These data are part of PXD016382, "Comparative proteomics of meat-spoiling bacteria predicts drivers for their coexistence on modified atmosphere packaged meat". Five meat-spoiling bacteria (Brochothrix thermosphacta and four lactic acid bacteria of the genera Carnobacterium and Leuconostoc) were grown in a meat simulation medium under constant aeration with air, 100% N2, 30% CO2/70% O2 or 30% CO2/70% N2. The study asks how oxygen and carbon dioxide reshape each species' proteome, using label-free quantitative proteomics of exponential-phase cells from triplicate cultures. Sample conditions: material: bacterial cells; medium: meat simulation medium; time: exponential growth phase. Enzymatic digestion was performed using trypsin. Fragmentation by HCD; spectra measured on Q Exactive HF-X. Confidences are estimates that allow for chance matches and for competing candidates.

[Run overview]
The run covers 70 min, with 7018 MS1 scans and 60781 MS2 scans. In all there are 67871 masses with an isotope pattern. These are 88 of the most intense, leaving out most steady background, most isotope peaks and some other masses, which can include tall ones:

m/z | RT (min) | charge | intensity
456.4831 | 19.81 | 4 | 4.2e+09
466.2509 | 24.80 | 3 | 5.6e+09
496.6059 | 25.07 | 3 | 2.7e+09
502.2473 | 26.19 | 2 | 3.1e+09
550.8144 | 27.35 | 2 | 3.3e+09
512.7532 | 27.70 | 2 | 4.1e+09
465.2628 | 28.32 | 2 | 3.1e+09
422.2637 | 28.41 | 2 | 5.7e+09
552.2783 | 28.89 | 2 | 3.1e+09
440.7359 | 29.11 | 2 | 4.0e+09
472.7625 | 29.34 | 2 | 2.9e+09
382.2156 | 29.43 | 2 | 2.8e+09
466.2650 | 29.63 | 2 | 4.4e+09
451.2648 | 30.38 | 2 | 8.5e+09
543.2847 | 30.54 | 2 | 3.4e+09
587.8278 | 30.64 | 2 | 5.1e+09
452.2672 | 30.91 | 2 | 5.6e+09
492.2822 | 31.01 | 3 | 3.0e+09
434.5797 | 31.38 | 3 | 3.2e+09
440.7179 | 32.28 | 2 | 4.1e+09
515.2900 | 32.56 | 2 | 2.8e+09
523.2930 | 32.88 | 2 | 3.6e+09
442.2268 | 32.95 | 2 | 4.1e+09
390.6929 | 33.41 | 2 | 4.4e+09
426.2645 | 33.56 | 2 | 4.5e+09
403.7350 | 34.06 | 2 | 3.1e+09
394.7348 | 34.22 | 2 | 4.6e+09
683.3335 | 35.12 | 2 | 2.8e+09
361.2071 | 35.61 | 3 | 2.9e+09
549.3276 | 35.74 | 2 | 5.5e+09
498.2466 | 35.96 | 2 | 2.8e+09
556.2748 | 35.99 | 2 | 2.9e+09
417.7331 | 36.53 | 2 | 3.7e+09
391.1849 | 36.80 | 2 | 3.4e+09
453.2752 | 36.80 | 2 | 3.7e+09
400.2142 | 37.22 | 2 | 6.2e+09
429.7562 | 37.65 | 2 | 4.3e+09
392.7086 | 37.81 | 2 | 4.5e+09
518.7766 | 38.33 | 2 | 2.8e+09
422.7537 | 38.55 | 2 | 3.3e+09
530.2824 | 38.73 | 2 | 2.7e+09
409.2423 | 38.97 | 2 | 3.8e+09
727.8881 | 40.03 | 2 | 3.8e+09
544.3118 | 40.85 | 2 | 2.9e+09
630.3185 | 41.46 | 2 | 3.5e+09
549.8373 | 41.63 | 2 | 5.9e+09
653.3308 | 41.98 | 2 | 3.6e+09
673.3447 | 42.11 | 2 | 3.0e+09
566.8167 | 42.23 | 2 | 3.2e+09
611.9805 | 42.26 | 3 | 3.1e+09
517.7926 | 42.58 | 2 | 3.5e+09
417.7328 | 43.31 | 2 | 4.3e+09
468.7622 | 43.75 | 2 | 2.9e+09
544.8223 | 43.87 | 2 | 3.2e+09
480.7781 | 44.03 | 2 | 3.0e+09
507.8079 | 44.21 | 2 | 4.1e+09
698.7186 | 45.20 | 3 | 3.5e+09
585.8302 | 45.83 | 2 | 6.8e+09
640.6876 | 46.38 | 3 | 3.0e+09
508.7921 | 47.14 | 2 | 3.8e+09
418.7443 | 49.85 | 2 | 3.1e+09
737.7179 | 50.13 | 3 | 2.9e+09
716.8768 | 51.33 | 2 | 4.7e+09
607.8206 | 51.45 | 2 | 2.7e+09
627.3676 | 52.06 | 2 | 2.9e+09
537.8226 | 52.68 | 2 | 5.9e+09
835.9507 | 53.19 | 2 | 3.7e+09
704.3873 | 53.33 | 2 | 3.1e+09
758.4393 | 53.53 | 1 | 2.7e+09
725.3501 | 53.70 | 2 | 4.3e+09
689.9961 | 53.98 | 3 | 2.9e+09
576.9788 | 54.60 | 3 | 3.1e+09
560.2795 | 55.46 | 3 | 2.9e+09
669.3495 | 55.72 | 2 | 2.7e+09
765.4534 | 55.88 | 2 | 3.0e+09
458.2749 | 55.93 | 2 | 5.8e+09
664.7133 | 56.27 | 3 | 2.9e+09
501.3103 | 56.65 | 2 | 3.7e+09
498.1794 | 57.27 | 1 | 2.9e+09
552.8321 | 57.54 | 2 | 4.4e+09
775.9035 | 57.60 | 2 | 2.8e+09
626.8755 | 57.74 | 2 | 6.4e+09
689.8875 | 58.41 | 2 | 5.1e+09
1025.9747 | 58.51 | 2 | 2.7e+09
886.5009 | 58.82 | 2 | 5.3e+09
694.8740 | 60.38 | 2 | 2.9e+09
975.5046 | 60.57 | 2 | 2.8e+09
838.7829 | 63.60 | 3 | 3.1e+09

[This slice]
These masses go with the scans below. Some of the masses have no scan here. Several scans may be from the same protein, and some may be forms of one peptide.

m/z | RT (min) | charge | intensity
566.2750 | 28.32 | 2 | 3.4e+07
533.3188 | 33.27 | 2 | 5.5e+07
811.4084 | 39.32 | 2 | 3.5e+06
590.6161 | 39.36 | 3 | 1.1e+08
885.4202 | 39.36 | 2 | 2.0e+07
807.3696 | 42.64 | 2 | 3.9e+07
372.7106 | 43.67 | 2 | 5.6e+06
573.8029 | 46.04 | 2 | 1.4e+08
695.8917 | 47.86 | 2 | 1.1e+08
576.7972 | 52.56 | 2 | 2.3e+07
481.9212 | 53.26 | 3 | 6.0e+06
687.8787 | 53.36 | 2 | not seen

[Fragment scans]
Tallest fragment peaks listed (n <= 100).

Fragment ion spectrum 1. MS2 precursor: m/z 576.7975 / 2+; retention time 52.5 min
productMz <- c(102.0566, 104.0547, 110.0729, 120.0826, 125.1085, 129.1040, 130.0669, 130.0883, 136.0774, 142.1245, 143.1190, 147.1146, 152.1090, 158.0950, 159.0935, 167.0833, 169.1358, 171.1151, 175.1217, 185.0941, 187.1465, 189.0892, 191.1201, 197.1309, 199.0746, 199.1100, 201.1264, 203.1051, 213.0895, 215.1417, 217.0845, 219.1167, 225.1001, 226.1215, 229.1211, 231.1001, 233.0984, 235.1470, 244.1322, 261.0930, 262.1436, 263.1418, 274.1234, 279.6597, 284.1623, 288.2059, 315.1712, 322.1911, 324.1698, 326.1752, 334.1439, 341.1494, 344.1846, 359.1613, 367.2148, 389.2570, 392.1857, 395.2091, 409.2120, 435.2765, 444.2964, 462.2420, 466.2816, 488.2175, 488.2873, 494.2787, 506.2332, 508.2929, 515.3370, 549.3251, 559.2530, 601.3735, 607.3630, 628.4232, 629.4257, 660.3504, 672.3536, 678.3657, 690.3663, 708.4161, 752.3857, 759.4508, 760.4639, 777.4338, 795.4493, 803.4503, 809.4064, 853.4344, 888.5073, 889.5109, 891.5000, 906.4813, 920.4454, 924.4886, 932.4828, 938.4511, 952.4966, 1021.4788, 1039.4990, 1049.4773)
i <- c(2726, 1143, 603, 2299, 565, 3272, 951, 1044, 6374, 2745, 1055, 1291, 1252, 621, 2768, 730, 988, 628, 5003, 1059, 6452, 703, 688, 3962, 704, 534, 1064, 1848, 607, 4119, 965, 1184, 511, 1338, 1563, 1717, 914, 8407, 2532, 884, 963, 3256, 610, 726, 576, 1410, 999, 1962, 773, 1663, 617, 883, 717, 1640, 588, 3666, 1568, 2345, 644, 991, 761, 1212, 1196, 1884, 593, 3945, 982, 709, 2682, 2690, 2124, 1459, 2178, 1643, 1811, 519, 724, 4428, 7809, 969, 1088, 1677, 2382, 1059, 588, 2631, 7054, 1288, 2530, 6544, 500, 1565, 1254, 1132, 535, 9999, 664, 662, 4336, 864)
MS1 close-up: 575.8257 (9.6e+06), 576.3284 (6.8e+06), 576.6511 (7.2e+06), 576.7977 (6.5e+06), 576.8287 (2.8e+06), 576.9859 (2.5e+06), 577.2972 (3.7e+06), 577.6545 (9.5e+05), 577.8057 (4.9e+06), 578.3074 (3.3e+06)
Fragment annotation: [(102.06, "imm. E"), (104.05, "imm. M"), (120.08, "imm. F"), (158.10, "y1-NH3"), (175.12, "y1"), (187.15, "a2"), (197.13, "b2-H2O"), (215.14, "b2"), (322.19, "y2"), (326.18, "b3-H2O"), (344.18, "b3"), (435.28, "y3"), (549.33, "y4"), (660.35, "y5-H2O"), (678.37, "y5"), (809.41, "y6"), (920.45, "y7-H2O"), (938.45, "y7"), (1039.50, "y8")]
Interpretation: LTEMENLFR
Reliability: 0.99
From: Kinase (KII88_00215, A0AB35FXA8)
Apparently also in the isolation window: YVEMIAAVVR, 2+, precursor 575.83. Ions: b2 263.14, b3 392.19, y4 444.30, y5 515.34, y6 628.42, y8 888.51

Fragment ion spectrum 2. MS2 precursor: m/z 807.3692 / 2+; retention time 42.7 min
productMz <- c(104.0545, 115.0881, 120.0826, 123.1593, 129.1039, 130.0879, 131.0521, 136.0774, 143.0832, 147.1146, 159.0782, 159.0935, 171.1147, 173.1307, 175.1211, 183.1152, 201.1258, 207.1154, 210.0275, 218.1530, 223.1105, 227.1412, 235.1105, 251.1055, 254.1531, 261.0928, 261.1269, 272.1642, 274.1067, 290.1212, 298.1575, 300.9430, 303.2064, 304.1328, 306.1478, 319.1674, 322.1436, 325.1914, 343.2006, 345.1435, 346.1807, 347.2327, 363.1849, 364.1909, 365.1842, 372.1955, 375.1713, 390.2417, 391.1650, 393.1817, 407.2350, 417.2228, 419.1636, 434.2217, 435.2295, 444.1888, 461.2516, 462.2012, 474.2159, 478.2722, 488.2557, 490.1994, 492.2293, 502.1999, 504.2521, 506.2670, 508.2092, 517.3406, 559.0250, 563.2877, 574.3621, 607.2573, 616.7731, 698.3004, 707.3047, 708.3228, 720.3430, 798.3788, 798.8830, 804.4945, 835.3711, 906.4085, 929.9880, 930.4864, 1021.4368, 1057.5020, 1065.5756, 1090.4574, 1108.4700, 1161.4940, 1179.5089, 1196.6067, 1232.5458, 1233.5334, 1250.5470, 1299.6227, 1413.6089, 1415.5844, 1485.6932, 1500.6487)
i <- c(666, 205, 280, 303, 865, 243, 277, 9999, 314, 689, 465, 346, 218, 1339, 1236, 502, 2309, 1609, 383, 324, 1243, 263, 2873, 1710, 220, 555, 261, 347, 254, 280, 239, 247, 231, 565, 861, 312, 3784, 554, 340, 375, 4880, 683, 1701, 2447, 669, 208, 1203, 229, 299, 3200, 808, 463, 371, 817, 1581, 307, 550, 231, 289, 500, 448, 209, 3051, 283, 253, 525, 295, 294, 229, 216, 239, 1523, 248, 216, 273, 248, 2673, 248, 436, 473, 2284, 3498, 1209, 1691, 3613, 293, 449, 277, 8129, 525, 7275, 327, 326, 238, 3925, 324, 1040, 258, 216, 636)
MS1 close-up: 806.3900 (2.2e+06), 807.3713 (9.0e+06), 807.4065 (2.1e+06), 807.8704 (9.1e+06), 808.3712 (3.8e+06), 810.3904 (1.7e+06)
Fragment annotation: [(104.05, "imm. M"), (115.09, "int AA-CO"), (136.08, "imm. Y"), (143.08, "int AA"), (173.13, "a2"), (175.12, "y1"), (183.12, "b2-H2O"), (201.13, "b2"), (207.12, "int YA-CO"), (223.11, "int SY-CO"), (235.11, "int YA"), (251.11, "int SY"), (274.11, "int ASD"), (304.13, "int SYA-H2O"), (306.15, "int YAA"), (322.14, "int SYA"), (345.14, "int AASD"), (346.18, "b3-H2O"), (363.18, "y3"), (364.19, "b3"), (393.18, "int SYAA"), (407.24, "a4"), (417.22, "b4-H2O"), (435.23, "b4"), (474.22, "y4-H2O"), (478.27, "a5"), (488.26, "b5-H2O"), (492.23, "y4"), (506.27, "b5"), (607.26, "y5"), (616.77, "y12-H2O^2"), (698.30, "y13-H2O^2"), (707.30, "y13^2"), (708.32, "b7"), (720.34, "y6"), (835.37, "y7"), (906.41, "y8"), (1021.44, "y9"), (1090.46, "y10-H2O"), (1108.47, "y10"), (1161.49, "y11-H2O"), (1179.51, "y11"), (1232.55, "y12-H2O"), (1233.53, "b12-H2O"), (1250.55, "y12"), (1413.61, "y13"), (1500.65, "y14")]
Interpretation: ISYAASDADLDEGMR
Reliability: 0.99
From: Aminotransferase (KII88_00870, A0AB35FWW1)
Apparently also in the isolation window: SAMEMNM(ox)STVAVTVK, 2+, precursor 807.89. Ions: y1 147.11, b2 159.08, b3 290.12, y3 347.23, b4 419.16, y5 517.34, y8 804.49, y10 1065.58

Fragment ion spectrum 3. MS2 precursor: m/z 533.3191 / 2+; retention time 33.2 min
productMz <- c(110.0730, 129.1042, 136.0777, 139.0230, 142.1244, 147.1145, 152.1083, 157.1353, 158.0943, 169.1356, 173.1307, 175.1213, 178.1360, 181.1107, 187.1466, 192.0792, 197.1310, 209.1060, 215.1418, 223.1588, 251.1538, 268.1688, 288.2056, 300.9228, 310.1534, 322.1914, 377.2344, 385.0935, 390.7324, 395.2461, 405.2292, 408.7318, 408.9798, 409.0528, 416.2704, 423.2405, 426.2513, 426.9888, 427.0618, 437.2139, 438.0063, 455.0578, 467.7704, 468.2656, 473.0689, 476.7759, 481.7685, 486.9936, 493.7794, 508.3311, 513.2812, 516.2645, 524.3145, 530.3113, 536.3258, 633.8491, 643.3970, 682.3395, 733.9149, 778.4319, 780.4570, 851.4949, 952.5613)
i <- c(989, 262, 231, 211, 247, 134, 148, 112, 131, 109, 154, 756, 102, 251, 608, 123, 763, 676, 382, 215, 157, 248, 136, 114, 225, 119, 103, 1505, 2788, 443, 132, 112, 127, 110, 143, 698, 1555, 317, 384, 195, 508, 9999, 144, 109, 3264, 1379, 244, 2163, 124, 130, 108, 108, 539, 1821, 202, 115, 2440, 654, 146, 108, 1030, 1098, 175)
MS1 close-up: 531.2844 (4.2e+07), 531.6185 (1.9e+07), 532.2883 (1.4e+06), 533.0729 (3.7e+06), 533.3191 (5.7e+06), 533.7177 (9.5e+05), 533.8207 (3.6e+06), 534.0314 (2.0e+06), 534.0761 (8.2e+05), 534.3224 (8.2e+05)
Fragment annotation: [(110.07, "imm. H"), (158.09, "y1-NH3"), (175.12, "y1"), (181.11, "int AH-CO"), (187.15, "a2"), (197.13, "b2-H2O"), (209.11, "int AH"), (215.14, "b2"), (223.16, "int HI-CO"), (251.15, "int HI"), (268.17, "b3-H2O"), (288.21, "y2"), (310.15, "int TAH"), (322.19, "int AHI"), (390.73, "y6^2"), (395.25, "a4"), (405.23, "b4-H2O"), (416.27, "y3"), (423.24, "b4"), (426.25, "y7^2"), (467.77, "y8-H2O^2"), (468.27, "y8-NH3^2"), (476.78, "y8^2"), (508.33, "a5"), (513.28, "y4-NH3"), (524.31, "prec-H2O^2"), (530.31, "y4"), (536.33, "b5"), (643.40, "y5"), (778.43, "b7"), (780.46, "y6"), (851.49, "y7")]
Interpretation: LTAHINQLR
Reliability: 0.99
From: Aminotransferase (KII88_00870, A0AB35FWW1)

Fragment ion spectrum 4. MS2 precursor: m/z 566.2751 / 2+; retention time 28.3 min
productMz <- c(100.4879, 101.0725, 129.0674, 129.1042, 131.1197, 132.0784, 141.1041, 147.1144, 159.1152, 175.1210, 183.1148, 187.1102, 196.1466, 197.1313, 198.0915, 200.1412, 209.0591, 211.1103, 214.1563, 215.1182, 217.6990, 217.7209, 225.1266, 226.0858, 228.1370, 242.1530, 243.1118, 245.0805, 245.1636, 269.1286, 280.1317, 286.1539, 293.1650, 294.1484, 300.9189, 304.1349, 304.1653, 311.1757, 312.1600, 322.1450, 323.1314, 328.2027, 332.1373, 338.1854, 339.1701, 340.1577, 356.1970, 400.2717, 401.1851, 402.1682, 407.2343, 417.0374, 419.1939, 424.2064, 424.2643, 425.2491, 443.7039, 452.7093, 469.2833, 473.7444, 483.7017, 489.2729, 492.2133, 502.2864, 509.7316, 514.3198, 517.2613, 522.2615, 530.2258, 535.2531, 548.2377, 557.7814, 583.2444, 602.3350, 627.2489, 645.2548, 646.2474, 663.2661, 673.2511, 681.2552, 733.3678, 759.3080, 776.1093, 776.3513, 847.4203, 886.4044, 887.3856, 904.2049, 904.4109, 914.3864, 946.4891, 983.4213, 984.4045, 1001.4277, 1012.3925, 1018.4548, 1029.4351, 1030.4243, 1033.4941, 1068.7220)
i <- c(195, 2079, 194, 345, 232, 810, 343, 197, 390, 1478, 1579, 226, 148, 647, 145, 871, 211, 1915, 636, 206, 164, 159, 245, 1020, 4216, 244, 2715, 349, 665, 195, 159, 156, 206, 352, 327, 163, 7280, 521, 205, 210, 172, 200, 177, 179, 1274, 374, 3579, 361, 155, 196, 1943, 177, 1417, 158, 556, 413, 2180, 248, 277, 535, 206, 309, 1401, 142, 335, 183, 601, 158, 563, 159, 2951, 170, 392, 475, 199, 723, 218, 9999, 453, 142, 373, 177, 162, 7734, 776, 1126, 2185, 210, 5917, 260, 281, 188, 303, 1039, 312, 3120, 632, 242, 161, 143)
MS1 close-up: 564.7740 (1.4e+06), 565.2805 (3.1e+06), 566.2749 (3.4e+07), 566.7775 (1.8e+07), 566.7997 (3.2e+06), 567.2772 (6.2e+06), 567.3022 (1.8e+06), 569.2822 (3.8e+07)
Fragment annotation: [(101.07, "imm. Q"), (175.12, "y1"), (200.14, "a2"), (211.11, "b2-NH3"), (214.16, "int QI-CO"), (215.12, "int NQ-CO"), (228.14, "b2"), (242.15, "int QI"), (243.11, "int NQ"), (245.08, "int DE"), (286.15, "y2-H2O"), (304.17, "y2"), (323.13, "y5-H2O^2"), (328.20, "a3"), (332.14, "y5^2"), (338.19, "b3-H2O"), (339.17, "b3-NH3"), (356.20, "b3"), (401.19, "y3-H2O"), (402.17, "y3-NH3"), (419.19, "y3"), (443.70, "y7-H2O^2"), (452.71, "y7^2"), (469.28, "b4"), (509.73, "y8^2"), (530.23, "y4-H2O"), (548.24, "y4"), (645.25, "y5-H2O"), (663.27, "y5"), (776.35, "y6"), (886.40, "y7-H2O"), (887.39, "y7-NH3"), (904.41, "y7"), (1001.43, "y8-NH3"), (1018.45, "y8")]
Interpretation: INQIDEDER
Reliability: 0.99
From: Kinase (KII88_00215, A0AB35FXA8)
Apparently also in the isolation window: VSVNMSDKPR, 2+, precursor 566.80. Ions: b2 187.11, y3 400.27, y5 602.34, y7 847.42, y8 946.49

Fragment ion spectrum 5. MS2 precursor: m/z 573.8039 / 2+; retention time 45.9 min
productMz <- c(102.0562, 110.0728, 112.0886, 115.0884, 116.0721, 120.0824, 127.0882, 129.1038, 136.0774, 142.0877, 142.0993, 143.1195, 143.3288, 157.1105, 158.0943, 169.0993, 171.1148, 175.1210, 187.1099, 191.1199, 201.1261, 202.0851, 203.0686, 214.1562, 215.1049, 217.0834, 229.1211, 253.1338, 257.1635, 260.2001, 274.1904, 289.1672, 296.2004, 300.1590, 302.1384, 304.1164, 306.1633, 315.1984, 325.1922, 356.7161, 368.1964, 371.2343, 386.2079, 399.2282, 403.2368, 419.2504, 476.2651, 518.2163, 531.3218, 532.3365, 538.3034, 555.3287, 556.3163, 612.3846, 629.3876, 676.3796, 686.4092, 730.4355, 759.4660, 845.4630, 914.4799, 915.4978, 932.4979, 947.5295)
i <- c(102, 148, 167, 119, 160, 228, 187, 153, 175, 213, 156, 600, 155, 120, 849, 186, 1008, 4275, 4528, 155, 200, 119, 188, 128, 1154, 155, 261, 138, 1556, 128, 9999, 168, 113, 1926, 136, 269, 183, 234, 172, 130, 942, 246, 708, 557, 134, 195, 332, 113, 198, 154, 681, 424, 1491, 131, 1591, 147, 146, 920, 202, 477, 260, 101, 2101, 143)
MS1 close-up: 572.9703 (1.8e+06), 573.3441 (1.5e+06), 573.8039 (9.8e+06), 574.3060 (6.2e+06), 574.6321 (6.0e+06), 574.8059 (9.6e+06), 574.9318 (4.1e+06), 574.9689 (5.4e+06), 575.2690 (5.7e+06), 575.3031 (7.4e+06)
Fragment annotation: [(112.09, "imm. R-NH3"), (157.11, "y1-H2O"), (158.09, "y1-NH3"), (175.12, "y1"), (187.11, "a2"), (215.10, "b2"), (302.14, "b3"), (304.12, "int SDT"), (306.16, "y2"), (315.20, "y5^2"), (356.72, "y6-H2O^2"), (419.25, "y3"), (518.22, "b5"), (532.34, "y4"), (629.39, "y5"), (730.44, "y6"), (845.46, "y7"), (914.48, "y8-H2O"), (932.50, "y8")]
Interpretation: DVSDTPIIMR
Reliability: 0.99
From: Aminotransferase (KII88_00870, A0AB35FWW1)

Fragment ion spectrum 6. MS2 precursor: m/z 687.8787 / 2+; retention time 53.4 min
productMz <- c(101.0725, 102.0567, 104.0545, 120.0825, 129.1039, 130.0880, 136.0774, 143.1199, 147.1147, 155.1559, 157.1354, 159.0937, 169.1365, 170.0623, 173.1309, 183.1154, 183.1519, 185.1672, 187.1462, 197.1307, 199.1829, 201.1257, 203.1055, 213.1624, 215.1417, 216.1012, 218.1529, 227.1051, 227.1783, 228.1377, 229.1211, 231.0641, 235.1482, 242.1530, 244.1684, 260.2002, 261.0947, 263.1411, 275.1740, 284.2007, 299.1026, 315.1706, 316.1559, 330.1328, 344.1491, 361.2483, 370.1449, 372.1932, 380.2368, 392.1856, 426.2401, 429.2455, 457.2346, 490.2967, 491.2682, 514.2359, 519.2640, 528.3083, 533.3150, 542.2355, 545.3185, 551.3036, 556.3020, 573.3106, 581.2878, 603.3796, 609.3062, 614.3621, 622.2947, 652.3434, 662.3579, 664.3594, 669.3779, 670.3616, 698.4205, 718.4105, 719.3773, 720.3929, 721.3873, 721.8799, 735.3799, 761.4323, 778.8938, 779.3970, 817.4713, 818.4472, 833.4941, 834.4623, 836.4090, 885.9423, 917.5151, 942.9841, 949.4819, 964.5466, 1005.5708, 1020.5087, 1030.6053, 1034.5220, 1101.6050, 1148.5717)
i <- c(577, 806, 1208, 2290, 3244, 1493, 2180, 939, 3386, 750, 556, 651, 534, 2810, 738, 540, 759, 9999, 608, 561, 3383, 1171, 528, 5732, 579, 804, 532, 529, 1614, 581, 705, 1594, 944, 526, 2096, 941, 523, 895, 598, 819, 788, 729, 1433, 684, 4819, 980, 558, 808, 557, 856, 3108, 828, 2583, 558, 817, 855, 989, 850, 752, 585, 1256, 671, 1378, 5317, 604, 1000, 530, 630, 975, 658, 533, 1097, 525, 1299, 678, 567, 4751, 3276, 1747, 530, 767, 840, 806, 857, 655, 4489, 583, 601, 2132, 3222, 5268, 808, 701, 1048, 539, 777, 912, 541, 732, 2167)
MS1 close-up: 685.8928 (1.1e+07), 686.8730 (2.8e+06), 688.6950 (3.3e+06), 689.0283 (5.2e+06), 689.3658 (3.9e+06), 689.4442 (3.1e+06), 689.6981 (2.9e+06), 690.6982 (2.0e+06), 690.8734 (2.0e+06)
Fragment annotation: [(101.07, "imm. Q"), (102.06, "imm. E"), (104.05, "imm. M"), (129.10, "y1-H2O"), (130.09, "y1-NH3"), (147.11, "y1"), (199.18, "a2"), (227.18, "b2"), (275.17, "y2"), (284.20, "b3"), (622.29, "y5"), (735.38, "y6"), (949.48, "y8"), (1020.51, "y9"), (1148.57, "y11")]
Interpretation: ILGAADVISEMQK
Reliability: 0.90
From: Aminotransferase (KII88_00870, A0AB35FWW1)

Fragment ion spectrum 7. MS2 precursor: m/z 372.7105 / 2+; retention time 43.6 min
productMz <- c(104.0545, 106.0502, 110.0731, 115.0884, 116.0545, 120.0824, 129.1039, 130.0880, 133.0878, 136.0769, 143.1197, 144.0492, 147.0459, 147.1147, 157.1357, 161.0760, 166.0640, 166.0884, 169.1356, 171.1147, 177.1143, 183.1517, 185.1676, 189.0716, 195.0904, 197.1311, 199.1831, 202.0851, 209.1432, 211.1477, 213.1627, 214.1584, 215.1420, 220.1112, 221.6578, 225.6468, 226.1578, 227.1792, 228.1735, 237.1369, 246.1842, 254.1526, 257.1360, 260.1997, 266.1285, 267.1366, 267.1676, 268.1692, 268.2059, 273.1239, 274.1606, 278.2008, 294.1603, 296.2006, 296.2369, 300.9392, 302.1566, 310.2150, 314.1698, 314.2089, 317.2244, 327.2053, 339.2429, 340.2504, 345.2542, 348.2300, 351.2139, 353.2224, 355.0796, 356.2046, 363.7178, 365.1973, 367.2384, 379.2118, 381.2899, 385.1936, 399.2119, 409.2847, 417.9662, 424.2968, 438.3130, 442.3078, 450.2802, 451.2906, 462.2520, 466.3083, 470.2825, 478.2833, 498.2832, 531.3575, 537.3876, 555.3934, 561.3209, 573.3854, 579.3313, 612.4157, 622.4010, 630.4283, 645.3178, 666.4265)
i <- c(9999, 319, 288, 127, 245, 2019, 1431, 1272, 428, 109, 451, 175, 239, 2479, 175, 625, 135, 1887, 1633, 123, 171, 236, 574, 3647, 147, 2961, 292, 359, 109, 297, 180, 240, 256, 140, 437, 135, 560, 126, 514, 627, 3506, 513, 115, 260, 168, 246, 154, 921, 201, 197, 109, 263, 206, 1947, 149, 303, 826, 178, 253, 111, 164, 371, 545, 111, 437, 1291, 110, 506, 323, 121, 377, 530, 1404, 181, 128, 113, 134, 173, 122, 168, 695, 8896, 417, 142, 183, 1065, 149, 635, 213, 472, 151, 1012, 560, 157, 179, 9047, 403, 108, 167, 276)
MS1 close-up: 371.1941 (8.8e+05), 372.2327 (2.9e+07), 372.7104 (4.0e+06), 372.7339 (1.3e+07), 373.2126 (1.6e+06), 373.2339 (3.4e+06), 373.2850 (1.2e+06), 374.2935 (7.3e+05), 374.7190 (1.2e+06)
Fragment annotation: [(110.07, "imm. H"), (120.08, "imm. F"), (166.09, "y1"), (209.14, "a2"), (237.14, "b2"), (267.14, "y2"), (294.16, "b3"), (314.17, "y6-H2O^2"), (365.20, "b4"), (478.28, "b5"), (561.32, "b6-H2O"), (579.33, "b6")]
Interpretation: VHGALTF
Reliability: 0.30
Alternatives: something unlisted, probability 0.70
From: Aminotransferase (KII88_00870, A0AB35FWW1), if the peptide is right

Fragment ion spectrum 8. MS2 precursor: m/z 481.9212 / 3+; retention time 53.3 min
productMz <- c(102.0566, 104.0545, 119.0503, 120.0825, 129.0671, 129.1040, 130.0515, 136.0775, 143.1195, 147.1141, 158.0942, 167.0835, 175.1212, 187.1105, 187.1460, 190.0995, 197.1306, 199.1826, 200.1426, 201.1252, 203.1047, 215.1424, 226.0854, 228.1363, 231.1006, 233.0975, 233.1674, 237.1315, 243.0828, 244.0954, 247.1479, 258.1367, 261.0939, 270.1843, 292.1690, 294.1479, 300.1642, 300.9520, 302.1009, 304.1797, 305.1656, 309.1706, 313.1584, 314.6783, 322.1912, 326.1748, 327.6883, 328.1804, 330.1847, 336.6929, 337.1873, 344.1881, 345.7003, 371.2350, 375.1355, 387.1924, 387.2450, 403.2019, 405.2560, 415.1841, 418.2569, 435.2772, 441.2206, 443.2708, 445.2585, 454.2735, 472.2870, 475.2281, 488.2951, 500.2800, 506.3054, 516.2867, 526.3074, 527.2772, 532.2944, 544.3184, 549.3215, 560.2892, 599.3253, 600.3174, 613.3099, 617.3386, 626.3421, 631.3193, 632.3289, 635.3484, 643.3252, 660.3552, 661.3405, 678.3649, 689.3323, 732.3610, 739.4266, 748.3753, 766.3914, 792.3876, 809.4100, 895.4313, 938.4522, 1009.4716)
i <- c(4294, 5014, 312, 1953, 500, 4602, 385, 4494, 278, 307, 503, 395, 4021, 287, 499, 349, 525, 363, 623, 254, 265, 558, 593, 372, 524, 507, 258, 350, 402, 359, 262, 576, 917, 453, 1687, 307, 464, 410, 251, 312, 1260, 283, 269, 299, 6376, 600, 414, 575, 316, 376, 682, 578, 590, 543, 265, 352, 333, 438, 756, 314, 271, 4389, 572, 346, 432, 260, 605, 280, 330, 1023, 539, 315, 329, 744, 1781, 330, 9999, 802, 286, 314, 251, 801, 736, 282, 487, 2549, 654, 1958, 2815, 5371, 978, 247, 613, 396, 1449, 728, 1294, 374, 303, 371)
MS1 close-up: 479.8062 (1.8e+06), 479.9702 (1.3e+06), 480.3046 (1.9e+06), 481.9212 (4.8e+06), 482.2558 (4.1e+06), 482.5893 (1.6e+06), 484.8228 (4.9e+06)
Relative to scan 1, the neutral mass is about 291.16 Da heavier. Recurring here: that scan's y1, y2, y3, y4, y5, y6 and y7. Moved by the same mass: scan 1's b2 to 506.31 (b4 here), b3 to 635.35 (b5 here).
Fragment annotation: [(102.06, "imm. E"), (104.05, "imm. M"), (120.08, "imm. F"), (136.08, "imm. Y"), (158.09, "y1-NH3"), (175.12, "y1"), (187.15, "int LT-CO"), (197.13, "int LT-H2O"), (200.14, "int NL-CO"), (203.10, "int TE-CO"), (215.14, "int LT"), (226.09, "int EN-H2O"), (228.14, "int NL"), (231.10, "int TE"), (233.10, "int EM-CO"), (243.08, "int EM-H2O"), (244.10, "int EN"), (261.09, "int EM"), (292.17, "b2"), (304.18, "y2-H2O"), (305.17, "y2-NH3"), (309.17, "b5-H2O^2"), (322.19, "y2"), (326.17, "int LTE-H2O"), (344.19, "int LTE"), (375.14, "int MEN"), (387.25, "b3-H2O"), (405.26, "b3"), (435.28, "y3"), (475.23, "int LTEM"), (488.30, "b4-H2O"), (506.31, "b4"), (532.29, "y4-NH3"), (549.32, "y4"), (617.34, "b5-H2O"), (632.33, "y10-NH3^2"), (635.35, "b5"), (660.36, "y5-H2O"), (661.34, "y5-NH3"), (678.36, "y5"), (748.38, "b6-H2O"), (766.39, "b6"), (792.39, "y6-NH3"), (809.41, "y6"), (895.43, "b7"), (938.45, "y7"), (1009.47, "b8")]
Interpretation: YKLTEMENLFR
Reliability: 0.95
From: Kinase (KII88_00215, A0AB35FXA8)

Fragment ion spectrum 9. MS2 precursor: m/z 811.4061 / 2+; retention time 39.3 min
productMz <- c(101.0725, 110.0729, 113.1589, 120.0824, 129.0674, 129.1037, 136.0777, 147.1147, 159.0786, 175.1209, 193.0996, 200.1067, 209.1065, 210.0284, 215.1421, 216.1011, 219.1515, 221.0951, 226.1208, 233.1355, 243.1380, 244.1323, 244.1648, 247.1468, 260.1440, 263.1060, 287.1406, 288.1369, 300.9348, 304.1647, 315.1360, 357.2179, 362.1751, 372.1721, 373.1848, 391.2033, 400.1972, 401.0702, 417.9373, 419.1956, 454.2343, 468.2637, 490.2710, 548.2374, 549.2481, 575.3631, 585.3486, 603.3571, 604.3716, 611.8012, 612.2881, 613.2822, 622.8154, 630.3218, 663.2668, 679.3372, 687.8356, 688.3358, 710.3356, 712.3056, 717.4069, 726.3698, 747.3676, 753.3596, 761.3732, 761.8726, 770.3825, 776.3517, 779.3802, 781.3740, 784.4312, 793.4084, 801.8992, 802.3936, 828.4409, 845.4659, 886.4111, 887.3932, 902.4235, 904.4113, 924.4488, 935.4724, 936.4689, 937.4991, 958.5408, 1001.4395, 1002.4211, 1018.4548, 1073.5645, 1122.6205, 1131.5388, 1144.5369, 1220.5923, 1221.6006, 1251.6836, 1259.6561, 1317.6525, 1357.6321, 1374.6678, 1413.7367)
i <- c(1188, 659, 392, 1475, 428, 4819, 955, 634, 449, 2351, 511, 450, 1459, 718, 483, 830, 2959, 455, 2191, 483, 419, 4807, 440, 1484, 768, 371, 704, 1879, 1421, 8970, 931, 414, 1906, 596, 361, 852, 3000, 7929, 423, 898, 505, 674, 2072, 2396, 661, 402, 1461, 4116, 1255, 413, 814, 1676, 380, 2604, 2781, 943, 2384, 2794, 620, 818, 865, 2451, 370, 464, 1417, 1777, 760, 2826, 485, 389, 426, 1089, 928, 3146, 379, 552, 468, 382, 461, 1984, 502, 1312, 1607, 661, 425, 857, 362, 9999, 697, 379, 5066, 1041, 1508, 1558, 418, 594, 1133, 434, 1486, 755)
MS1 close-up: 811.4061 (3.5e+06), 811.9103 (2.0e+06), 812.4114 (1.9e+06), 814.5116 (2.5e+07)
Fragment annotation: [(101.07, "imm. Q"), (120.08, "imm. F"), (175.12, "y1"), (219.15, "a2"), (244.13, "int DK"), (247.15, "b2"), (263.11, "int FD"), (287.14, "y2-NH3"), (304.16, "y2"), (357.22, "int DKI"), (362.18, "b3"), (391.20, "int FDK"), (419.20, "y3"), (490.27, "b4"), (548.24, "y4"), (575.36, "a5"), (585.35, "b5-H2O"), (603.36, "b5"), (630.32, "y10^2"), (663.27, "y5"), (687.84, "y11^2"), (688.34, "y11^2 iso1"), (717.41, "b6"), (761.37, "y12^2"), (761.87, "y12^2 iso1"), (776.35, "y6"), (801.90, "prec-H2O^2"), (802.39, "prec-NH3^2"), (828.44, "b7-NH3"), (845.47, "b7"), (904.41, "y7"), (958.54, "b8"), (1018.45, "y8"), (1131.54, "y9"), (1317.65, "b11"), (1357.63, "y11-NH3"), (1374.67, "y11")]
Interpretation: VFDKINQIDEDER isolated at M+1
Reliability: 0.99
From: Kinase (KII88_00215, A0AB35FXA8)

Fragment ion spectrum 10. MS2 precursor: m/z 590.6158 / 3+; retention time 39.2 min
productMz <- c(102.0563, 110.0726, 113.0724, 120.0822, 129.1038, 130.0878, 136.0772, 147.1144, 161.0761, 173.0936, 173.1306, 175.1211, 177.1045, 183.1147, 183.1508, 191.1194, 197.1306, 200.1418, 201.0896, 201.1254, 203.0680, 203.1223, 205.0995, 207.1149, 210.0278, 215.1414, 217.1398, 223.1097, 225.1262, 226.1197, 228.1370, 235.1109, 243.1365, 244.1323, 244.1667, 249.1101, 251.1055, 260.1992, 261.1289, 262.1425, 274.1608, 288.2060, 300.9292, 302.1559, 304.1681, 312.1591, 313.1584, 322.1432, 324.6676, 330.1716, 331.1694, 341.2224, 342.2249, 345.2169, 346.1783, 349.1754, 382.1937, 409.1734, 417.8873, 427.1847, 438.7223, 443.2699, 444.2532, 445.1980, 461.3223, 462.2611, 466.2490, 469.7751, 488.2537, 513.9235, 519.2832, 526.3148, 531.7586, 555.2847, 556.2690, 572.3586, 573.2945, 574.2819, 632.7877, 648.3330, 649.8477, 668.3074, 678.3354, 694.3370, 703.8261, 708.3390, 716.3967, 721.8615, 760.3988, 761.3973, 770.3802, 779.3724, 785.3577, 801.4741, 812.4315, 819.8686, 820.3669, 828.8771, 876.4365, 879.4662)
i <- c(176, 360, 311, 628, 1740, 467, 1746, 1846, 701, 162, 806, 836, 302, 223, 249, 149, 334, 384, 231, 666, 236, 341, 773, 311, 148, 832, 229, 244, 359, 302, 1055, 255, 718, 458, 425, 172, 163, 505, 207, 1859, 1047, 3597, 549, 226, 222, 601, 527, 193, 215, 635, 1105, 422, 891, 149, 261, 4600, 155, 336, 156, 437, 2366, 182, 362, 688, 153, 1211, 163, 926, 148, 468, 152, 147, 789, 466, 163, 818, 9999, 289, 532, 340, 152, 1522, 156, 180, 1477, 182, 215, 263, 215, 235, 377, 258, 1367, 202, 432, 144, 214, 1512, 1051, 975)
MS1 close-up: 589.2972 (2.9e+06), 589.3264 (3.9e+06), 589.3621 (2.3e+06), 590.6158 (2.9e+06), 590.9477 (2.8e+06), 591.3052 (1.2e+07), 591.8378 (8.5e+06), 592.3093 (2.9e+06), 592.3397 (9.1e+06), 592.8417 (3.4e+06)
Against scan 2, this peptide measures about 156.10 Da heavier. Shared peaks include scan 2's b2, b7 and y1. Moved by the same mass, divided by the ion's charge: that scan's y3 to 519.28 (y4 here), y4 to 648.33 (y5 here), y6 to 876.44 (y7 here), y13^2 to 785.36 (y14^2 here).
Fragment annotation: [(102.06, "imm. E"), (136.08, "imm. Y"), (173.13, "a2"), (175.12, "y1"), (183.11, "b2-H2O"), (201.13, "b2"), (322.14, "int SYA"), (324.67, "y5^2"), (346.18, "b3-H2O"), (438.72, "y7^2"), (444.25, "y3-H2O"), (462.26, "y3"), (488.25, "b5-H2O"), (519.28, "y4"), (531.76, "y9^2"), (632.79, "y11^2"), (648.33, "y5"), (668.31, "y12^2"), (703.83, "y13^2"), (708.34, "b7"), (779.37, "b8"), (785.36, "y14^2"), (819.87, "y15-H2O^2"), (820.37, "y15-NH3^2"), (828.88, "y15^2"), (876.44, "y7")]
Interpretation: ISYAASDADLDEGMRR
Reliability: 0.99
From: Aminotransferase (KII88_00870, A0AB35FWW1)

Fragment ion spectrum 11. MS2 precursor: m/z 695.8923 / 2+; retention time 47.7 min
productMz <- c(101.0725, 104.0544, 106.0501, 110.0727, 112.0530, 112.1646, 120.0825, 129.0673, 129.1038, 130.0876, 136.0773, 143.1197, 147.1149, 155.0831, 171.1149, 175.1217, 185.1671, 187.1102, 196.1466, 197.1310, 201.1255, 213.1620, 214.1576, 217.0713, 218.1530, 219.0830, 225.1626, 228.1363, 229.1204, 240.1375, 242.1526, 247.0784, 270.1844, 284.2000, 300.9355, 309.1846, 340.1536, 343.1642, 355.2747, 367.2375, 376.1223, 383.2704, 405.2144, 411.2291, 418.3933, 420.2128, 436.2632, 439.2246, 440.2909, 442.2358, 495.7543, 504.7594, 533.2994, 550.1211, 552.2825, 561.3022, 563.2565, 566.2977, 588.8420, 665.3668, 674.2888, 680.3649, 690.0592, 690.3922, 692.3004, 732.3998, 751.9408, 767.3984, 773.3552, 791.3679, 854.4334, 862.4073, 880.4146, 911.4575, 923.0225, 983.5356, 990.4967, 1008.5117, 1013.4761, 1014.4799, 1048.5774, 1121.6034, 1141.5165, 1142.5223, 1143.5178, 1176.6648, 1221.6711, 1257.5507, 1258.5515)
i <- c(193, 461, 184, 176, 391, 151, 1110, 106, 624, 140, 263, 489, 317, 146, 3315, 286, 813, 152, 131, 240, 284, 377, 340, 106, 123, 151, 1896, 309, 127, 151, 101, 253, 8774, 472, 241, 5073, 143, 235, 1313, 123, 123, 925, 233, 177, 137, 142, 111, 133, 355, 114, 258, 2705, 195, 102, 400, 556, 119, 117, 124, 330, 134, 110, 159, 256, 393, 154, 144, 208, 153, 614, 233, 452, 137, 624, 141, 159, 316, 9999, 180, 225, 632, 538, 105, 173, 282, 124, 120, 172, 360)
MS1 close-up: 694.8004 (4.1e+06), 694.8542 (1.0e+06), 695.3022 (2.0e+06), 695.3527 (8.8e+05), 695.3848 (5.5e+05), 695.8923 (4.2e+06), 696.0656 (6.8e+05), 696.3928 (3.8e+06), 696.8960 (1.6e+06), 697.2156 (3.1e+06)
Fragment annotation: [(120.08, "imm. F"), (129.10, "y1-H2O"), (130.09, "y1-NH3"), (143.12, "a2"), (147.11, "y1"), (155.08, "int PG"), (171.11, "b2"), (185.17, "int VI-CO"), (201.13, "y2-NH3"), (213.16, "int VI"), (218.15, "y2"), (229.12, "int EV"), (270.18, "b3"), (284.20, "int AVI"), (355.27, "a4"), (367.24, "int VIPG"), (383.27, "b4"), (495.75, "y10-H2O^2"), (504.76, "y10^2"), (533.30, "y5"), (561.30, "y11^2"), (563.26, "int PGSSFS"), (680.36, "y6"), (767.40, "y7"), (854.43, "y8"), (911.46, "y9"), (990.50, "y10-H2O"), (1008.51, "y10"), (1121.60, "y11")]
Interpretation: VAVIPGSSFSEVAK
Reliability: 0.99
From: Aminotransferase (KII88_00870, A0AB35FWW1)

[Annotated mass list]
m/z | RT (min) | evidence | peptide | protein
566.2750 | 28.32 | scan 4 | INQIDEDER | Kinase (A0AB35FXA8)
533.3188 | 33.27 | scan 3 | LTAHINQLR | Aminotransferase (A0AB35FWW1)
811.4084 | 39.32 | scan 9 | VFDKINQIDEDER isolated at M+1 | Kinase (A0AB35FXA8)
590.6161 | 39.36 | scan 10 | ISYAASDADLDEGMRR | Aminotransferase (A0AB35FWW1)
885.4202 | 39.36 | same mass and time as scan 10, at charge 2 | ISYAASDADLDEGMRR | Aminotransferase (A0AB35FWW1)
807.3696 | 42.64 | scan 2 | ISYAASDADLDEGMR | Aminotransferase (A0AB35FWW1)
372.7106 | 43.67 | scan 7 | VHGALTF (only a guess) | Aminotransferase (A0AB35FWW1), if the peptide is right
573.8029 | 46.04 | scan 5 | DVSDTPIIMR | Aminotransferase (A0AB35FWW1)
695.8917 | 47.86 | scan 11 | VAVIPGSSFSEVAK | Aminotransferase (A0AB35FWW1)
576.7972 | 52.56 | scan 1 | LTEMENLFR | Kinase (A0AB35FXA8)
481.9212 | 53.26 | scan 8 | YKLTEMENLFR | Kinase (A0AB35FXA8)
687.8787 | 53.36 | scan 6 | ILGAADVISEMQK | Aminotransferase (A0AB35FWW1)

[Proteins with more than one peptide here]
- Scans 1, 4, 8 and 9: 4 peptides of Kinase (KII88_00215, A0AB35FXA8). These scans cover residues 76-99 of its 99 residues.
- Scans 2, 3, 5, 6, 10 and 11: 6 peptides of Aminotransferase (KII88_00870, A0AB35FWW1). These scans cover residues 249-261, 284-293, 348-361 and 366-390 of its 392 residues. Scan 7 may belong here too.